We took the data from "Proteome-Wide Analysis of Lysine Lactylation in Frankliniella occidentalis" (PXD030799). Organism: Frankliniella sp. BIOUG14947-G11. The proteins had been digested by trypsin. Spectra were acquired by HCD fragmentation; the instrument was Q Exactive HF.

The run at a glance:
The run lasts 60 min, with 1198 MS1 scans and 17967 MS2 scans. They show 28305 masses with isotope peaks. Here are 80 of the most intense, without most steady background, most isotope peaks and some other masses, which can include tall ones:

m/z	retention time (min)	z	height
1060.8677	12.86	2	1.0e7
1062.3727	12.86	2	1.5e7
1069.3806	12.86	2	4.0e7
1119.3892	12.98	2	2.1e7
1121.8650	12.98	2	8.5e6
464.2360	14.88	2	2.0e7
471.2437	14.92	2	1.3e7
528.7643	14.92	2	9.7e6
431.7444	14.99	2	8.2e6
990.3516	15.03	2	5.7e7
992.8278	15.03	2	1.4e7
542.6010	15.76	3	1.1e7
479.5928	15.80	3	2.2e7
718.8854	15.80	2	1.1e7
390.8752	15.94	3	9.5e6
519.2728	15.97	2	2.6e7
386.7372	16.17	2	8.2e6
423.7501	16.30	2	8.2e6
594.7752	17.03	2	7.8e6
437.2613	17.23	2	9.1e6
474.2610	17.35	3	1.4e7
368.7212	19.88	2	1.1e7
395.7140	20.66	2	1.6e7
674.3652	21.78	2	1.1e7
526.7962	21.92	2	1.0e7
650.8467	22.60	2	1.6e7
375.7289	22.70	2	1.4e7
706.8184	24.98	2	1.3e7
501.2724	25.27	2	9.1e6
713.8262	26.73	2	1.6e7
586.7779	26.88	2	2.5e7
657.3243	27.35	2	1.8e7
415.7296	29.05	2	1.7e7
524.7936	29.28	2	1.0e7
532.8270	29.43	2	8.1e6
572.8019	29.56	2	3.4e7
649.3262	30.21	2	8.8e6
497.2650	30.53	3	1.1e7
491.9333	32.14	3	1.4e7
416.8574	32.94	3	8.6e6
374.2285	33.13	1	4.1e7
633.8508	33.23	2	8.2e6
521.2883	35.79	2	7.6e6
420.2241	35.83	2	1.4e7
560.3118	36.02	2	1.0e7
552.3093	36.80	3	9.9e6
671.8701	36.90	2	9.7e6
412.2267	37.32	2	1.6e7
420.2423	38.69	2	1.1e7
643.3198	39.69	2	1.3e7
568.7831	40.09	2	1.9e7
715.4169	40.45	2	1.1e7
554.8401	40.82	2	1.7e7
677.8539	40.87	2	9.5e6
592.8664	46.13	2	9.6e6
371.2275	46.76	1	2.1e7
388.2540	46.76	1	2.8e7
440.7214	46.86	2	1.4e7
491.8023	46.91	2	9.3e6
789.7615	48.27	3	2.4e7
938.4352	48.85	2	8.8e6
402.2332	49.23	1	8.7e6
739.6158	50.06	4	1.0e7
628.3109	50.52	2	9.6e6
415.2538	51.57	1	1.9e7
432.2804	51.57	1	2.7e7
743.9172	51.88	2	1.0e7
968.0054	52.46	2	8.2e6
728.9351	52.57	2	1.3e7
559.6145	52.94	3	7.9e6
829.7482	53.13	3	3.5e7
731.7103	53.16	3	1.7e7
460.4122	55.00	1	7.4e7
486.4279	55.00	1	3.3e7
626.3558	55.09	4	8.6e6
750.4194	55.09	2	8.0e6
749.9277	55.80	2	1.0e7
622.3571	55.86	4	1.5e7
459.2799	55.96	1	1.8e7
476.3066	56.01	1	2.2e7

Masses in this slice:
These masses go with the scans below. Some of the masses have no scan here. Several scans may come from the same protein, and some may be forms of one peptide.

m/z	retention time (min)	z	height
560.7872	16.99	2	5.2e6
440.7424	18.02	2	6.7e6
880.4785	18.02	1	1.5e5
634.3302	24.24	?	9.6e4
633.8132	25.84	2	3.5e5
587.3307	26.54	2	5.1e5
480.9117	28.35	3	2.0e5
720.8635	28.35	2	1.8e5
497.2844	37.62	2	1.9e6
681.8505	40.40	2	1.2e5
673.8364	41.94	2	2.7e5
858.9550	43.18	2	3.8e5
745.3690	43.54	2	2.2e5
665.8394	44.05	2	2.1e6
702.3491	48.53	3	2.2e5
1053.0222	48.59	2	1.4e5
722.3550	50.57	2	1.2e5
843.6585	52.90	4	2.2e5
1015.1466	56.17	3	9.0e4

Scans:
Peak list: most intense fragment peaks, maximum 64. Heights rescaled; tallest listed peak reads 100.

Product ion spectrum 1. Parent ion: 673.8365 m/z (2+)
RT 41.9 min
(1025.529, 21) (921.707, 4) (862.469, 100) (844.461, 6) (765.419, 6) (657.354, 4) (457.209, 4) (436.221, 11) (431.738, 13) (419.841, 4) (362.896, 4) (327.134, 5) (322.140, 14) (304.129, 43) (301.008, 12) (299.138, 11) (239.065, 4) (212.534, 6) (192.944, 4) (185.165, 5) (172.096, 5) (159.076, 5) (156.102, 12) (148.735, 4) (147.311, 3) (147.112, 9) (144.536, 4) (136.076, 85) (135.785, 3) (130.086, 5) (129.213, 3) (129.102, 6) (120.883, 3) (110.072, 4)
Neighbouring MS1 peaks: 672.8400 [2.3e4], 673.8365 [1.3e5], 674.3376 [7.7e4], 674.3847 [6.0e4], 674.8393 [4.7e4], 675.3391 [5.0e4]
Ions assigned:
147.112,y1
765.419,y6
862.469,y7
431.738,y7^2+
1025.529,y8
159.076,b2
322.140,b3
129.102,y1-H2O
130.086,y1-NH3
844.461,y7-H2O
304.129,b3-H2O
299.138,internal-YY-CO
327.134,internal-YY
136.076,imm Y
Peptide: GTYYPLK[Lactyl]GM[Oxidation]TK (prob. 0.85)
Source protein: arginine kinase (LOC113213340, A0A9C6WRU5, Frankliniella occidentalis)

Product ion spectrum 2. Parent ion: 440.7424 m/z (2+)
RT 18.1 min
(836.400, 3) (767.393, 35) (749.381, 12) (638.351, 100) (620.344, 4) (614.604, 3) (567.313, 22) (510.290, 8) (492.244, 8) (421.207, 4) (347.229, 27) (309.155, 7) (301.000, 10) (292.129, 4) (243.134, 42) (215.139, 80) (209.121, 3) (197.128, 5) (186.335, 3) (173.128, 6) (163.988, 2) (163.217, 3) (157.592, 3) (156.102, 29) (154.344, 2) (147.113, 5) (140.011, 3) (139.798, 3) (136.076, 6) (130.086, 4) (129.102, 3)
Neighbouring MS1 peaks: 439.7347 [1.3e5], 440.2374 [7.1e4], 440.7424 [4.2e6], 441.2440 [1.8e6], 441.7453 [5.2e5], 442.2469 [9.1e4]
Ions assigned:
147.113,y1
347.229,y2
510.290,y3
567.313,y4
638.351,y5
767.393,y6
243.134,b2
129.102,y1-H2O
130.086,y1-NH3
749.381,y6-H2O
215.139,a2
292.129,internal-AGY
421.207,internal-GYK[Lactyl]
492.244,internal-AGYK[Lactyl]
136.076,imm Y
Peptide: LEAGYK[Lactyl]K (prob. 0.90)
Source protein: arginine kinase (LOC113213340, A0A9C6WRU5, Frankliniella occidentalis)

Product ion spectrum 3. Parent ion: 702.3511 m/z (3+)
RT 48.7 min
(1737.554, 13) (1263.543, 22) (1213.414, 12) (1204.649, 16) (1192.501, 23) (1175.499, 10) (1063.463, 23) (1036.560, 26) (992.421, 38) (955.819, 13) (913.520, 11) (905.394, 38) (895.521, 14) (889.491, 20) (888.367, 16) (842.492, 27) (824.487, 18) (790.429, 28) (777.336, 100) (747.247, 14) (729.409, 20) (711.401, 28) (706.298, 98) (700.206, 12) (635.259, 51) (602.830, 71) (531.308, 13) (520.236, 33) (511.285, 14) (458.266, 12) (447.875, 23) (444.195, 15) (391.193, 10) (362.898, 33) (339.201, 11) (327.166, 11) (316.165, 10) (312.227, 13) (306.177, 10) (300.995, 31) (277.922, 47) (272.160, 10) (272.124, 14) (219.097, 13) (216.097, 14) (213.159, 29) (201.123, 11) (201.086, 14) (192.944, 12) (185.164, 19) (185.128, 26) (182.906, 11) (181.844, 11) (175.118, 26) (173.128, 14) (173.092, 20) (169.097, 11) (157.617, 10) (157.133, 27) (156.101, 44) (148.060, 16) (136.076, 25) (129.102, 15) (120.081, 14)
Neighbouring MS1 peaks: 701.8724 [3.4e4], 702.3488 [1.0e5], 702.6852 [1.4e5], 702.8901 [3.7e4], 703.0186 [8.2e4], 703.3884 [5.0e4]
Ions assigned:
175.118,y1
391.193,y3
520.236,y4
635.259,y5
706.298,y6
777.336,y7
905.394,y8
992.421,y9
1063.463,y10
1192.501,y11
1263.543,y12
185.128,b2
729.409,b7
842.492,b8
888.367,y8-NH3
444.195,y8-H2O^2+
339.201,b4-H2O
511.285,b6-H2O
711.401,b7-H2O
824.487,b8-H2O
895.521,b9-H2O
157.133,a2
173.092,internal-AT
201.086,internal-AE
216.097,internal-SQ
272.124,internal-AEA
272.160,internal-AK[Lactyl]
Peptide: LATATAK[Lactyl]LAEASQAADESER (prob. 0.90)
Source protein: Tropomyosin Per a 7.0102 isoform X8 (LOC113209560, A0A9C6WX62, Frankliniella occidentalis)

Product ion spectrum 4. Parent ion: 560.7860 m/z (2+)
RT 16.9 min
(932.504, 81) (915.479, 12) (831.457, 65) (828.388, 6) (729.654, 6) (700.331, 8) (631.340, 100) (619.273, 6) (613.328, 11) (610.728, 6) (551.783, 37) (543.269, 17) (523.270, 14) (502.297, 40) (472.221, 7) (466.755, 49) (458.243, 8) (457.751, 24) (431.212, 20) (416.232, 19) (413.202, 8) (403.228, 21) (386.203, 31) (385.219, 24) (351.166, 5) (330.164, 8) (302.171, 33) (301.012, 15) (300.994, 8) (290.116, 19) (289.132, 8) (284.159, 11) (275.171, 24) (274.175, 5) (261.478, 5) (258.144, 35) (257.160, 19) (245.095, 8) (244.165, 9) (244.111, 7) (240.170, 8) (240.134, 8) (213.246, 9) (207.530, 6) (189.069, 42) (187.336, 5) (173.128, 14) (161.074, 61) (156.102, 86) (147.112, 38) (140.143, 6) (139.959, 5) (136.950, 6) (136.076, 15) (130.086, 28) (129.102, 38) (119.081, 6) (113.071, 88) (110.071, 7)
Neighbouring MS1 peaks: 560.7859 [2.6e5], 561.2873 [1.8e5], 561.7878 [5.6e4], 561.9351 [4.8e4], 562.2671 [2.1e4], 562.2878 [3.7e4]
Ions assigned:
147.112,y1
275.171,y2
403.228,y3
502.297,y4
631.340,y5
831.457,y6
416.232,y6^2+
932.504,y7
466.755,y7^2+
189.069,b2
290.116,b3
619.273,b5
129.102,y1-H2O
130.086,y1-NH3
257.160,y2-H2O
258.144,y2-NH3
385.219,y3-H2O
386.203,y3-NH3
613.328,y5-H2O
915.479,y7-NH3
457.751,y7-H2O^2+
458.243,y7-NH3^2+
523.270,y8-H2O^2+
472.221,b4-H2O
700.331,b6-H2O
828.388,b7-H2O
161.074,a2
551.783,p-H2O^2+
274.175,internal-TK[Lactyl]-CO
284.159,internal-TK[Lactyl]-H2O
302.171,internal-TK[Lactyl]
330.164,internal-K[Lactyl]E
413.202,internal-TK[Lactyl]E-H2O
431.212,internal-TK[Lactyl]E
Peptide: GMTK[Lactyl]EVQQK (prob. 0.90)
Source protein: arginine kinase (LOC113213340, A0A9C6WRU5, Frankliniella occidentalis)

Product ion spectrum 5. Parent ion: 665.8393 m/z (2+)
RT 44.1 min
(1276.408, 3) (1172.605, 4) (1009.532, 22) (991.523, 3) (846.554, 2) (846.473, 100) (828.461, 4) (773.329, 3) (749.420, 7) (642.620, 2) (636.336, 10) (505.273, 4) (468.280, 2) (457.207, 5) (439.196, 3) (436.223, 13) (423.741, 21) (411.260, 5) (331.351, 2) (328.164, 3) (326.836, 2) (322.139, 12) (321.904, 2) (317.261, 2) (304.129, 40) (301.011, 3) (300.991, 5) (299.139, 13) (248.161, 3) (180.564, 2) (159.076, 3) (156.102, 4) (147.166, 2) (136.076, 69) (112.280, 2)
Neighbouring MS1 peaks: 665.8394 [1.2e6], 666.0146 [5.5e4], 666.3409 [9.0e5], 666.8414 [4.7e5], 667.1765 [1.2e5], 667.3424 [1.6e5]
Relative to scan 1, this peptide measures about 15.99 Da lighter. Recurring here: scan 1's b2 and b3. Moved by the same mass, divided by the ion's charge: scan 1's y6 to 749.420, y7 to 846.473, y7^2+ to 423.741, y8 to 1009.532.
Ions assigned:
248.161,y2
436.223,y4
636.336,y5
749.420,y6
846.473,y7
423.741,y7^2+
1009.532,y8
505.273,y8^2+
1172.605,y9
159.076,b2
322.139,b3
828.461,y7-H2O
991.523,y8-H2O
304.129,b3-H2O
411.260,internal-PLK[Lactyl]
468.280,internal-PLK[Lactyl]G
136.076,imm Y
Peptide: GTYYPLK[Lactyl]GMTK (prob. 0.90)
Source protein: arginine kinase (LOC113213340, A0A9C6WRU5, Frankliniella occidentalis)

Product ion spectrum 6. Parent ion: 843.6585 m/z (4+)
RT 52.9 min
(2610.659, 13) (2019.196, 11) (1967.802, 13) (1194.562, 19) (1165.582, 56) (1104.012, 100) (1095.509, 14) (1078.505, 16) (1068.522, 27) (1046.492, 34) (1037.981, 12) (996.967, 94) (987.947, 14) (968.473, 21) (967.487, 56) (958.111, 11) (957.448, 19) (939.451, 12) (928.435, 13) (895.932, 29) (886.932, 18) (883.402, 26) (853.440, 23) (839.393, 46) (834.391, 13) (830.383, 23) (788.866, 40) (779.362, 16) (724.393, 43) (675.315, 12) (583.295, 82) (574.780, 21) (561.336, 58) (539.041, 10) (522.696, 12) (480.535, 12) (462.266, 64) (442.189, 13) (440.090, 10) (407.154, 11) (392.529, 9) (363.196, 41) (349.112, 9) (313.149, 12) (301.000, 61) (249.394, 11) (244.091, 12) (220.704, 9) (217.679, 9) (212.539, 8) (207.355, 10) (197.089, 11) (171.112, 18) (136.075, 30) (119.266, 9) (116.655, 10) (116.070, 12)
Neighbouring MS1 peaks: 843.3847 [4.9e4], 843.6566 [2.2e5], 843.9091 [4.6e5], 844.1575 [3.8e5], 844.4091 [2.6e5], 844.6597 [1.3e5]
Ions assigned:
363.196,y3
462.266,y4
561.336,y5
724.393,y6
853.440,y7
967.487,y8
1068.522,y9
1165.582,y10
583.295,y10^2+
788.866,b13^2+
839.393,b14^2+
895.932,b15^2+
939.451,b16^2+
996.967,b17^2+
1046.492,b18^2+
1104.012,b19^2+
883.402,b23^3+
574.780,y10-NH3^2+
830.383,b14-H2O^2+
886.932,b15-H2O^2+
987.947,b17-H2O^2+
1037.981,b18-NH3^2+
1095.509,b19-NH3^2+
1194.562,b21-NH3^2+
244.091,internal-NE
313.149,internal-PTN
407.154,internal-NEY
442.189,internal-PTNE
136.075,imm Y
Peptide: TDKHPPK[Lactyl]NWGDVETLSDVDPTNEYVVSTR (prob. 0.50); TDK[Lactyl]HPPKNWGDVETLSDVDPTNEYVVSTR (prob. 0.35)
The fragments leave the site open.
Source protein: arginine kinase (LOC113213340, A0A9C6WRU5, Frankliniella occidentalis)

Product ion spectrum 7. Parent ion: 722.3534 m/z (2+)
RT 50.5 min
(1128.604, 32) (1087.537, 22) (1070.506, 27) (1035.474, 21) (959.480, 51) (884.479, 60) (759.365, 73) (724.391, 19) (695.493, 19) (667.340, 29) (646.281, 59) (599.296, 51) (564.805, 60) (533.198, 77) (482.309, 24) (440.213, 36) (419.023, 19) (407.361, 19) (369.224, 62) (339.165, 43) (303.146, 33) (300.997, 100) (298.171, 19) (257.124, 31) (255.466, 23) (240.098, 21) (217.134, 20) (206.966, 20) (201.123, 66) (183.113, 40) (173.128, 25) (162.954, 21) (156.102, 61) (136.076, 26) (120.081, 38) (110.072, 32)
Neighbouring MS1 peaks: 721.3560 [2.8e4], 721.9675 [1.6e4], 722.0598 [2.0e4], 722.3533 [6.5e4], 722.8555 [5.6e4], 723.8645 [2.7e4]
Ions assigned:
303.146,y2
533.198,y4
646.281,y5
759.365,y6
959.480,y7
1087.537,y8
1070.506,y8-NH3
599.296,y9-H2O^2+
339.165,b3-H2O
667.340,b5-H2O
201.123,a2
257.124,internal-QQ
110.072,imm H
120.081,imm F
Peptide: EVQQK[Lactyl]LIDDHF (prob. 0.90)
Source protein: arginine kinase (LOC113213340, A0A9C6WRU5, Frankliniella occidentalis)

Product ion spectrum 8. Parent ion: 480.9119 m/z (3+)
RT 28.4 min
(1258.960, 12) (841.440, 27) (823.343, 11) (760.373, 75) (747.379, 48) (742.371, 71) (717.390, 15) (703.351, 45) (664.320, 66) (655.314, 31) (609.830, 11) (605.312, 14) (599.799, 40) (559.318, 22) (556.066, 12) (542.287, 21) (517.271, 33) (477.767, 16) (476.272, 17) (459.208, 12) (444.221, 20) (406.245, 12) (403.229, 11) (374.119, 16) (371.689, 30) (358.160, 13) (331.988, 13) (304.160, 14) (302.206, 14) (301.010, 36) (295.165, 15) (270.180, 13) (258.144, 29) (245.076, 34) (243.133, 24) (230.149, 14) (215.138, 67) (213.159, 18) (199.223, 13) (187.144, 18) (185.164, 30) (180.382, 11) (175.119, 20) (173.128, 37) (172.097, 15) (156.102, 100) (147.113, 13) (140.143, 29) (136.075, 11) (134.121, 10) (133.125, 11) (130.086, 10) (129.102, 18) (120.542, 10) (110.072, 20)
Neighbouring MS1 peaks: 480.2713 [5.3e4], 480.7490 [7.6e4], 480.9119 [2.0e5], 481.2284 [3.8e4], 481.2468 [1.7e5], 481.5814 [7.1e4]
Ions assigned:
147.113,y1
476.272,y3
605.312,y4
742.371,y5
371.689,y5^2+
841.440,y6
477.767,y7^2+
542.287,y8^2+
599.799,y9^2+
664.320,y10^2+
243.133,b2
358.160,b3
129.102,y1-H2O
130.086,y1-NH3
258.144,y2-H2O
655.314,y10-H2O^2+
215.138,a2
374.119,internal-EDE
459.208,internal-EK[Lactyl]E
110.072,imm H
Peptide: LEDELVHEK[Lactyl]EK (prob. 0.90)
Source protein: Tropomyosin Per a 7.0102 isoform X8 (LOC113209560, A0A9C6WX62, Frankliniella occidentalis)

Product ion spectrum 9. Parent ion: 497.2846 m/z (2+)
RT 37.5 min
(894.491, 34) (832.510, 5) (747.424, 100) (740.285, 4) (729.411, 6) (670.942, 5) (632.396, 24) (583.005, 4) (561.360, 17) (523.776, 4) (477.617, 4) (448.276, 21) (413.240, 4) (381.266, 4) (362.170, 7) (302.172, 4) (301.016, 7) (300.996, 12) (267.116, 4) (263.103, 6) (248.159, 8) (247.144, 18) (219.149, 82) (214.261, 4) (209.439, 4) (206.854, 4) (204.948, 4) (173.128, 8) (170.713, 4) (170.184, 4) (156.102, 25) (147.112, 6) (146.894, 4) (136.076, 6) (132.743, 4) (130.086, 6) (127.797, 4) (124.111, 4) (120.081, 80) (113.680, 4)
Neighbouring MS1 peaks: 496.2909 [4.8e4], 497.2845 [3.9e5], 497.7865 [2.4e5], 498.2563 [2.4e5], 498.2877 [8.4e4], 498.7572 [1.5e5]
Ions assigned:
147.112,y1
248.159,y2
448.276,y3
561.360,y4
632.396,y5
747.424,y6
894.491,y7
247.144,b2
362.170,b3
130.086,y1-NH3
729.411,y6-H2O
219.149,a2
263.103,internal-FD
302.172,internal-K[Lactyl]T
120.081,imm F
Peptide: VFDALK[Lactyl]TK (prob. 0.90)
Source protein: arginine kinase (LOC113213340, A0A9C6WRU5, Frankliniella occidentalis)

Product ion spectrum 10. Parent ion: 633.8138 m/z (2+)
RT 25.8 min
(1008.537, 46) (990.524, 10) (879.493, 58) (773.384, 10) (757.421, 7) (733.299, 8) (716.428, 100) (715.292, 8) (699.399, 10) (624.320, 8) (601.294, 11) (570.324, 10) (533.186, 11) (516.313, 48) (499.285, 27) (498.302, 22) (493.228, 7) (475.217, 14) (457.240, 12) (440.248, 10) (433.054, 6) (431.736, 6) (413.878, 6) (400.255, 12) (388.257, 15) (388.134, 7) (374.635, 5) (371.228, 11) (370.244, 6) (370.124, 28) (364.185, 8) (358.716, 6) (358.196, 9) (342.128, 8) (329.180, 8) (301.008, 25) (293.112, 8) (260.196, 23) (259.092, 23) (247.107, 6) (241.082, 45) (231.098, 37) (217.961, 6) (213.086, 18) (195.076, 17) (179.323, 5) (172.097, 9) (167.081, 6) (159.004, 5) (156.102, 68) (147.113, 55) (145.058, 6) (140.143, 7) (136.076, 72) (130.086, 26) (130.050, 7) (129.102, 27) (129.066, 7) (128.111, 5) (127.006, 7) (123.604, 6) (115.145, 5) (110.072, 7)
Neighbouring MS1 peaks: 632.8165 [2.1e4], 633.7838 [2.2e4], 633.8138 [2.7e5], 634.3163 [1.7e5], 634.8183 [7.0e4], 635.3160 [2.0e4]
Ions assigned:
147.113,y1
260.196,y2
388.257,y3
516.313,y4
716.428,y5
358.716,y5^2+
879.493,y6
440.248,y6^2+
1008.537,y7
259.092,b2
388.134,b3
129.102,y1-H2O
130.086,y1-NH3
370.244,y3-H2O
371.228,y3-NH3
498.302,y4-H2O
499.285,y4-NH3
699.399,y5-NH3
431.736,y6-NH3^2+
990.524,y7-H2O
241.082,b2-H2O
370.124,b3-H2O
533.186,b4-H2O
733.299,b5-H2O
231.098,a2
293.112,internal-EY
329.180,internal-K[Lactyl]Q
364.185,internal-YK[Lactyl]
457.240,internal-K[Lactyl]QQ
475.217,internal-EYK[Lactyl]-H2O
493.228,internal-EYK[Lactyl]
570.324,internal-K[Lactyl]QQI
136.076,imm Y
Peptide: EEEYK[Lactyl]QQIK (prob. 0.90)
Source protein: Tropomyosin Per a 7.0102 isoform X8 (LOC113209560, A0A9C6WX62, Frankliniella occidentalis)

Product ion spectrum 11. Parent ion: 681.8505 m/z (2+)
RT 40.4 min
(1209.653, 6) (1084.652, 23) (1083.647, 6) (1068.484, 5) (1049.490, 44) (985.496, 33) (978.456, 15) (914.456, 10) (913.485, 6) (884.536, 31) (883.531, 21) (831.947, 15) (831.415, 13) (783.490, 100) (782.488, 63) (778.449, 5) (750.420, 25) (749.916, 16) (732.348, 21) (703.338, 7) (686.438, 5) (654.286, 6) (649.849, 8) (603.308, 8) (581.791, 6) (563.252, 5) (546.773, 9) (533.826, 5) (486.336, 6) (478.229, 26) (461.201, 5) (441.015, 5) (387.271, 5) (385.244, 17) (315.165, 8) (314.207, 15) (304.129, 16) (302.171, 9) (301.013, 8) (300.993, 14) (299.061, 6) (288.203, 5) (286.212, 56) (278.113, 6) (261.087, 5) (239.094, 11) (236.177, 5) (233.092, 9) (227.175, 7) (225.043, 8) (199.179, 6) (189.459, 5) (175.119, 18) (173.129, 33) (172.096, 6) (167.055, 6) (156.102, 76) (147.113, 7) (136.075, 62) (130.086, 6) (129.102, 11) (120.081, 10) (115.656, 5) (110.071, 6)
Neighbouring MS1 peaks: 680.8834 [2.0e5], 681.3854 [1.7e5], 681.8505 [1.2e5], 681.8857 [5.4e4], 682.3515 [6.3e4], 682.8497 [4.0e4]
Ions assigned:
175.119,y1
603.308,y5
732.348,y6
978.456,y8
1049.490,y9
581.791,y10^2+
314.207,b2
385.244,b3
914.456,y8-CH4SO
985.496,y9-CH4SO
173.129,a1
286.212,a2
649.849,p-CH4SO^2+
Peptide: K[Lactyl]LAM[Oxidation]VEADLER (prob. 0.90)
Source protein: Tropomyosin Per a 7.0102 isoform X8 (LOC113209560, A0A9C6WX62, Frankliniella occidentalis)

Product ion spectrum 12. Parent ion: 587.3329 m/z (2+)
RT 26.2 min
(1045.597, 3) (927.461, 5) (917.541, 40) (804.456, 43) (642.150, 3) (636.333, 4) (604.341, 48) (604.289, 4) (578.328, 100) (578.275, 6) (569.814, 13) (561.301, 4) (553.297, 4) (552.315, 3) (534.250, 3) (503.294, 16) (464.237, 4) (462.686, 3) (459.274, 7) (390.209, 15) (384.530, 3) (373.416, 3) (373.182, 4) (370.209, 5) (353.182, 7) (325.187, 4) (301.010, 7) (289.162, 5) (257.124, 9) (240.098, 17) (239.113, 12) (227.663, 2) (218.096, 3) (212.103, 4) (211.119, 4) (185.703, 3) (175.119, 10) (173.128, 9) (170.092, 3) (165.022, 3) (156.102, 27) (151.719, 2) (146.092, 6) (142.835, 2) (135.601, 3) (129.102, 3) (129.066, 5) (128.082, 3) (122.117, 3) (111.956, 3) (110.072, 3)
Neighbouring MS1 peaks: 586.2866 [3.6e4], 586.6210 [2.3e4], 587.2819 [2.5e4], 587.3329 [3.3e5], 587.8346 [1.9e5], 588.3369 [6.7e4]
Ions assigned:
175.119,y1
289.162,y2
390.209,y3
503.294,y4
604.341,y5
804.456,y6
917.541,y7
459.274,y7^2+
1045.597,y8
257.124,b2
370.209,b3
373.182,y3-NH3
239.113,b2-H2O
240.098,b2-NH3
353.182,b3-NH3
552.315,b4-H2O
553.297,b4-NH3
578.328,p-H2O^2+
Peptide: QQIK[Lactyl]TLTNR (prob. 0.90)
Source protein: Tropomyosin Per a 7.0102 isoform X8 (LOC113209560, A0A9C6WX62, Frankliniella occidentalis)

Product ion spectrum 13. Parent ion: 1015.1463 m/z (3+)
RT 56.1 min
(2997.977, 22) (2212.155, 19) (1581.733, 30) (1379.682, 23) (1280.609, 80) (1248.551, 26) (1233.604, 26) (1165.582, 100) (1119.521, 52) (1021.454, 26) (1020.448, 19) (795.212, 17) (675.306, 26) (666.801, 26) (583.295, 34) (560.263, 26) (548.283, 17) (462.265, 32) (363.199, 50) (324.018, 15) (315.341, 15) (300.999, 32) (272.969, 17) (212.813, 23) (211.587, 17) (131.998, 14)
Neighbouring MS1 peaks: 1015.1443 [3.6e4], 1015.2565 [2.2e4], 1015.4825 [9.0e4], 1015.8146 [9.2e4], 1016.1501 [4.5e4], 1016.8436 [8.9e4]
Ions assigned:
363.199,y3
462.265,y4
1165.582,y10
583.295,y10^2+
1280.609,y11
1379.682,y12
1581.733,y14
Peptide: HPPK[hydroxyisobutyryl]N[Deamidated]WGDVETLSDVDPTNEYVVSTR picked at isotope +1 (prob. 0.35)
Source protein: arginine kinase (LOC113213340, A0A9C6WRU5, Frankliniella occidentalis), if the peptide is right

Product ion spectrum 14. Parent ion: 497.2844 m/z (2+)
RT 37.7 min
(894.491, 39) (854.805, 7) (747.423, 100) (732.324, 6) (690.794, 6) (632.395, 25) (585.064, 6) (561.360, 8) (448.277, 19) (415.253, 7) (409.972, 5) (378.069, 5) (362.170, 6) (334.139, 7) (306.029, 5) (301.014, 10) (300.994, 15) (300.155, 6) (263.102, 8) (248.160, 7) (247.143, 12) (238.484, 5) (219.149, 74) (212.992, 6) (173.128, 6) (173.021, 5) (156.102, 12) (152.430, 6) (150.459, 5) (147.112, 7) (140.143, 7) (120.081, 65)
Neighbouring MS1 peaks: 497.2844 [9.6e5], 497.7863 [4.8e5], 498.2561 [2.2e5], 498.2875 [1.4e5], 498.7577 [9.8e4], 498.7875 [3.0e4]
The same precursor as scan 9 and at about the same time. Shared peaks include that scan's b3, y1, y2, y3, y4, y5, y6 and y7.
Ions assigned:
147.112,y1
248.160,y2
448.277,y3
561.360,y4
632.395,y5
747.423,y6
894.491,y7
247.143,b2
362.170,b3
219.149,a2
263.102,internal-FD
300.155,internal-DAL
334.139,internal-FDA
415.253,internal-LK[Lactyl]T
120.081,imm F
Peptide: VFDALK[Lactyl]TK (prob. 0.90)
Source protein: arginine kinase (LOC113213340, A0A9C6WRU5, Frankliniella occidentalis)

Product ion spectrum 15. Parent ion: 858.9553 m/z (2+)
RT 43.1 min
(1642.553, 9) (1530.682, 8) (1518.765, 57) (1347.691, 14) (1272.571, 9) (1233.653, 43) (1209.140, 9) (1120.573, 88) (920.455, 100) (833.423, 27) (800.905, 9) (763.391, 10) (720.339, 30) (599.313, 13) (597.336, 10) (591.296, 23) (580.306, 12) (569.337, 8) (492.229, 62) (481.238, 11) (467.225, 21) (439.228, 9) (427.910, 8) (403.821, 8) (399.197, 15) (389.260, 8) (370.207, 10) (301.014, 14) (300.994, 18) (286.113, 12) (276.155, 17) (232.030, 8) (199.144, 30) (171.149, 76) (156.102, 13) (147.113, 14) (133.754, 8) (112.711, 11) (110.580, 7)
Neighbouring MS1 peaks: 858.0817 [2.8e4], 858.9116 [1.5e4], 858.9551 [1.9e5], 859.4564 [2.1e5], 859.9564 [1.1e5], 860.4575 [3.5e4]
Ions assigned:
147.113,y1
276.155,y2
492.229,y4
591.296,y5
720.339,y6
833.423,y7
920.455,y8
1120.573,y9
1233.653,y10
1347.691,y11
1518.765,y13
199.144,b2
370.207,b4
597.336,b6
800.905,y14-NH3^2+
467.225,b5-NH3
580.306,b6-NH3
171.149,a2
569.337,a6
286.113,internal-GNN
399.197,internal-GNNL
Peptide: VVGNNLK[Lactyl]SLEVSEEK (prob. 0.90)
Source protein: Tropomyosin Per a 7.0102 isoform X8 (LOC113209560, A0A9C6WX62, Frankliniella occidentalis)

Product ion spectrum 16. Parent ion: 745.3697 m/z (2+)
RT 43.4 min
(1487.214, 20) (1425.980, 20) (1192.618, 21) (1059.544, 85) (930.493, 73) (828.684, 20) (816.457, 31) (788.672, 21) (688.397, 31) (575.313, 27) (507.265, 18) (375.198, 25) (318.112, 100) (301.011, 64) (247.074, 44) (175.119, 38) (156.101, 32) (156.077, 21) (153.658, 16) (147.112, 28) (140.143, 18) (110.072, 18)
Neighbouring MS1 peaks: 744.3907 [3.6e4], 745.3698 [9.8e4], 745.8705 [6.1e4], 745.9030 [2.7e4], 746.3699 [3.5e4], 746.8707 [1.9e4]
Ions assigned:
175.119,y1
375.198,y3
575.313,y4
688.397,y5
816.457,y6
930.493,y7
1059.544,y8
247.074,b2
318.112,b3
Peptide: MDALENQLK[Lactyl]EAR (prob. 0.90)
Source protein: Tropomyosin Per a 7.0102 isoform X8 (LOC113209560, A0A9C6WX62, Frankliniella occidentalis)

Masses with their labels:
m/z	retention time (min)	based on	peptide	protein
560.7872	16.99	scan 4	GMTK[Lactyl]EVQQK	arginine kinase (A0A9C6WRU5)
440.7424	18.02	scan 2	LEAGYK[Lactyl]K	arginine kinase (A0A9C6WRU5)
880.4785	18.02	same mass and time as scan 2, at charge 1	LEAGYK[Lactyl]K	arginine kinase (A0A9C6WRU5)
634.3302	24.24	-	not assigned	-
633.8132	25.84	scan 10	EEEYK[Lactyl]QQIK	Tropomyosin Per a 7.0102 isoform X8 (A0A9C6WX62)
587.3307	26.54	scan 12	QQIK[Lactyl]TLTNR	Tropomyosin Per a 7.0102 isoform X8 (A0A9C6WX62)
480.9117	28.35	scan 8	LEDELVHEK[Lactyl]EK	Tropomyosin Per a 7.0102 isoform X8 (A0A9C6WX62)
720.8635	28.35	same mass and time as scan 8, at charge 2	LEDELVHEK[Lactyl]EK	Tropomyosin Per a 7.0102 isoform X8 (A0A9C6WX62)
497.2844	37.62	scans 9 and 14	VFDALK[Lactyl]TK	arginine kinase (A0A9C6WRU5)
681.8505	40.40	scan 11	K[Lactyl]LAM[Oxidation]VEADLER	Tropomyosin Per a 7.0102 isoform X8 (A0A9C6WX62)
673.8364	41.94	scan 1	GTYYPLK[Lactyl]GM[Oxidation]TK	arginine kinase (A0A9C6WRU5)
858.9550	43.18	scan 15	VVGNNLK[Lactyl]SLEVSEEK	Tropomyosin Per a 7.0102 isoform X8 (A0A9C6WX62)
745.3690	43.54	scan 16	MDALENQLK[Lactyl]EAR	Tropomyosin Per a 7.0102 isoform X8 (A0A9C6WX62)
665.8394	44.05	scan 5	GTYYPLK[Lactyl]GMTK	arginine kinase (A0A9C6WRU5)
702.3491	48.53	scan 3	LATATAK[Lactyl]LAEASQAADESER	Tropomyosin Per a 7.0102 isoform X8 (A0A9C6WX62)
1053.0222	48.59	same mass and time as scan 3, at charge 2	LATATAK[Lactyl]LAEASQAADESER	Tropomyosin Per a 7.0102 isoform X8 (A0A9C6WX62)
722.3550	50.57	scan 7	EVQQK[Lactyl]LIDDHF	arginine kinase (A0A9C6WRU5)
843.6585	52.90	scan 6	TDKHPPK[Lactyl]NWGDVETLSDVDPTNEYVVSTR (site uncertain)	arginine kinase (A0A9C6WRU5)
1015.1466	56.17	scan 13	HPPK[hydroxyisobutyryl]N[Deamidated]WGDVETLSDVDPTNEYVVSTR picked at isotope +1 (only a guess)	arginine kinase (A0A9C6WRU5), if the peptide is right

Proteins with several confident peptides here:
- Scans 1, 2, 4, 5, 6, 7, 9 and 14: 6 peptides of arginine kinase (LOC113213340, A0A9C6WRU5, Frankliniella occidentalis). These scans cover residues 39-45, 63-70, 124-152 and 193-214 of its 384 residues. Scan 13 may belong here too.
- Scans 3, 8, 10, 11, 12, 15 and 16: 7 peptides of Tropomyosin Per a 7.0102 isoform X8 (LOC113209560, A0A9C6WX62, Frankliniella occidentalis). These scans cover residues 106-125, 141-152, 168-178, 199-213, 218-231 and 256-266 of its 283 residues.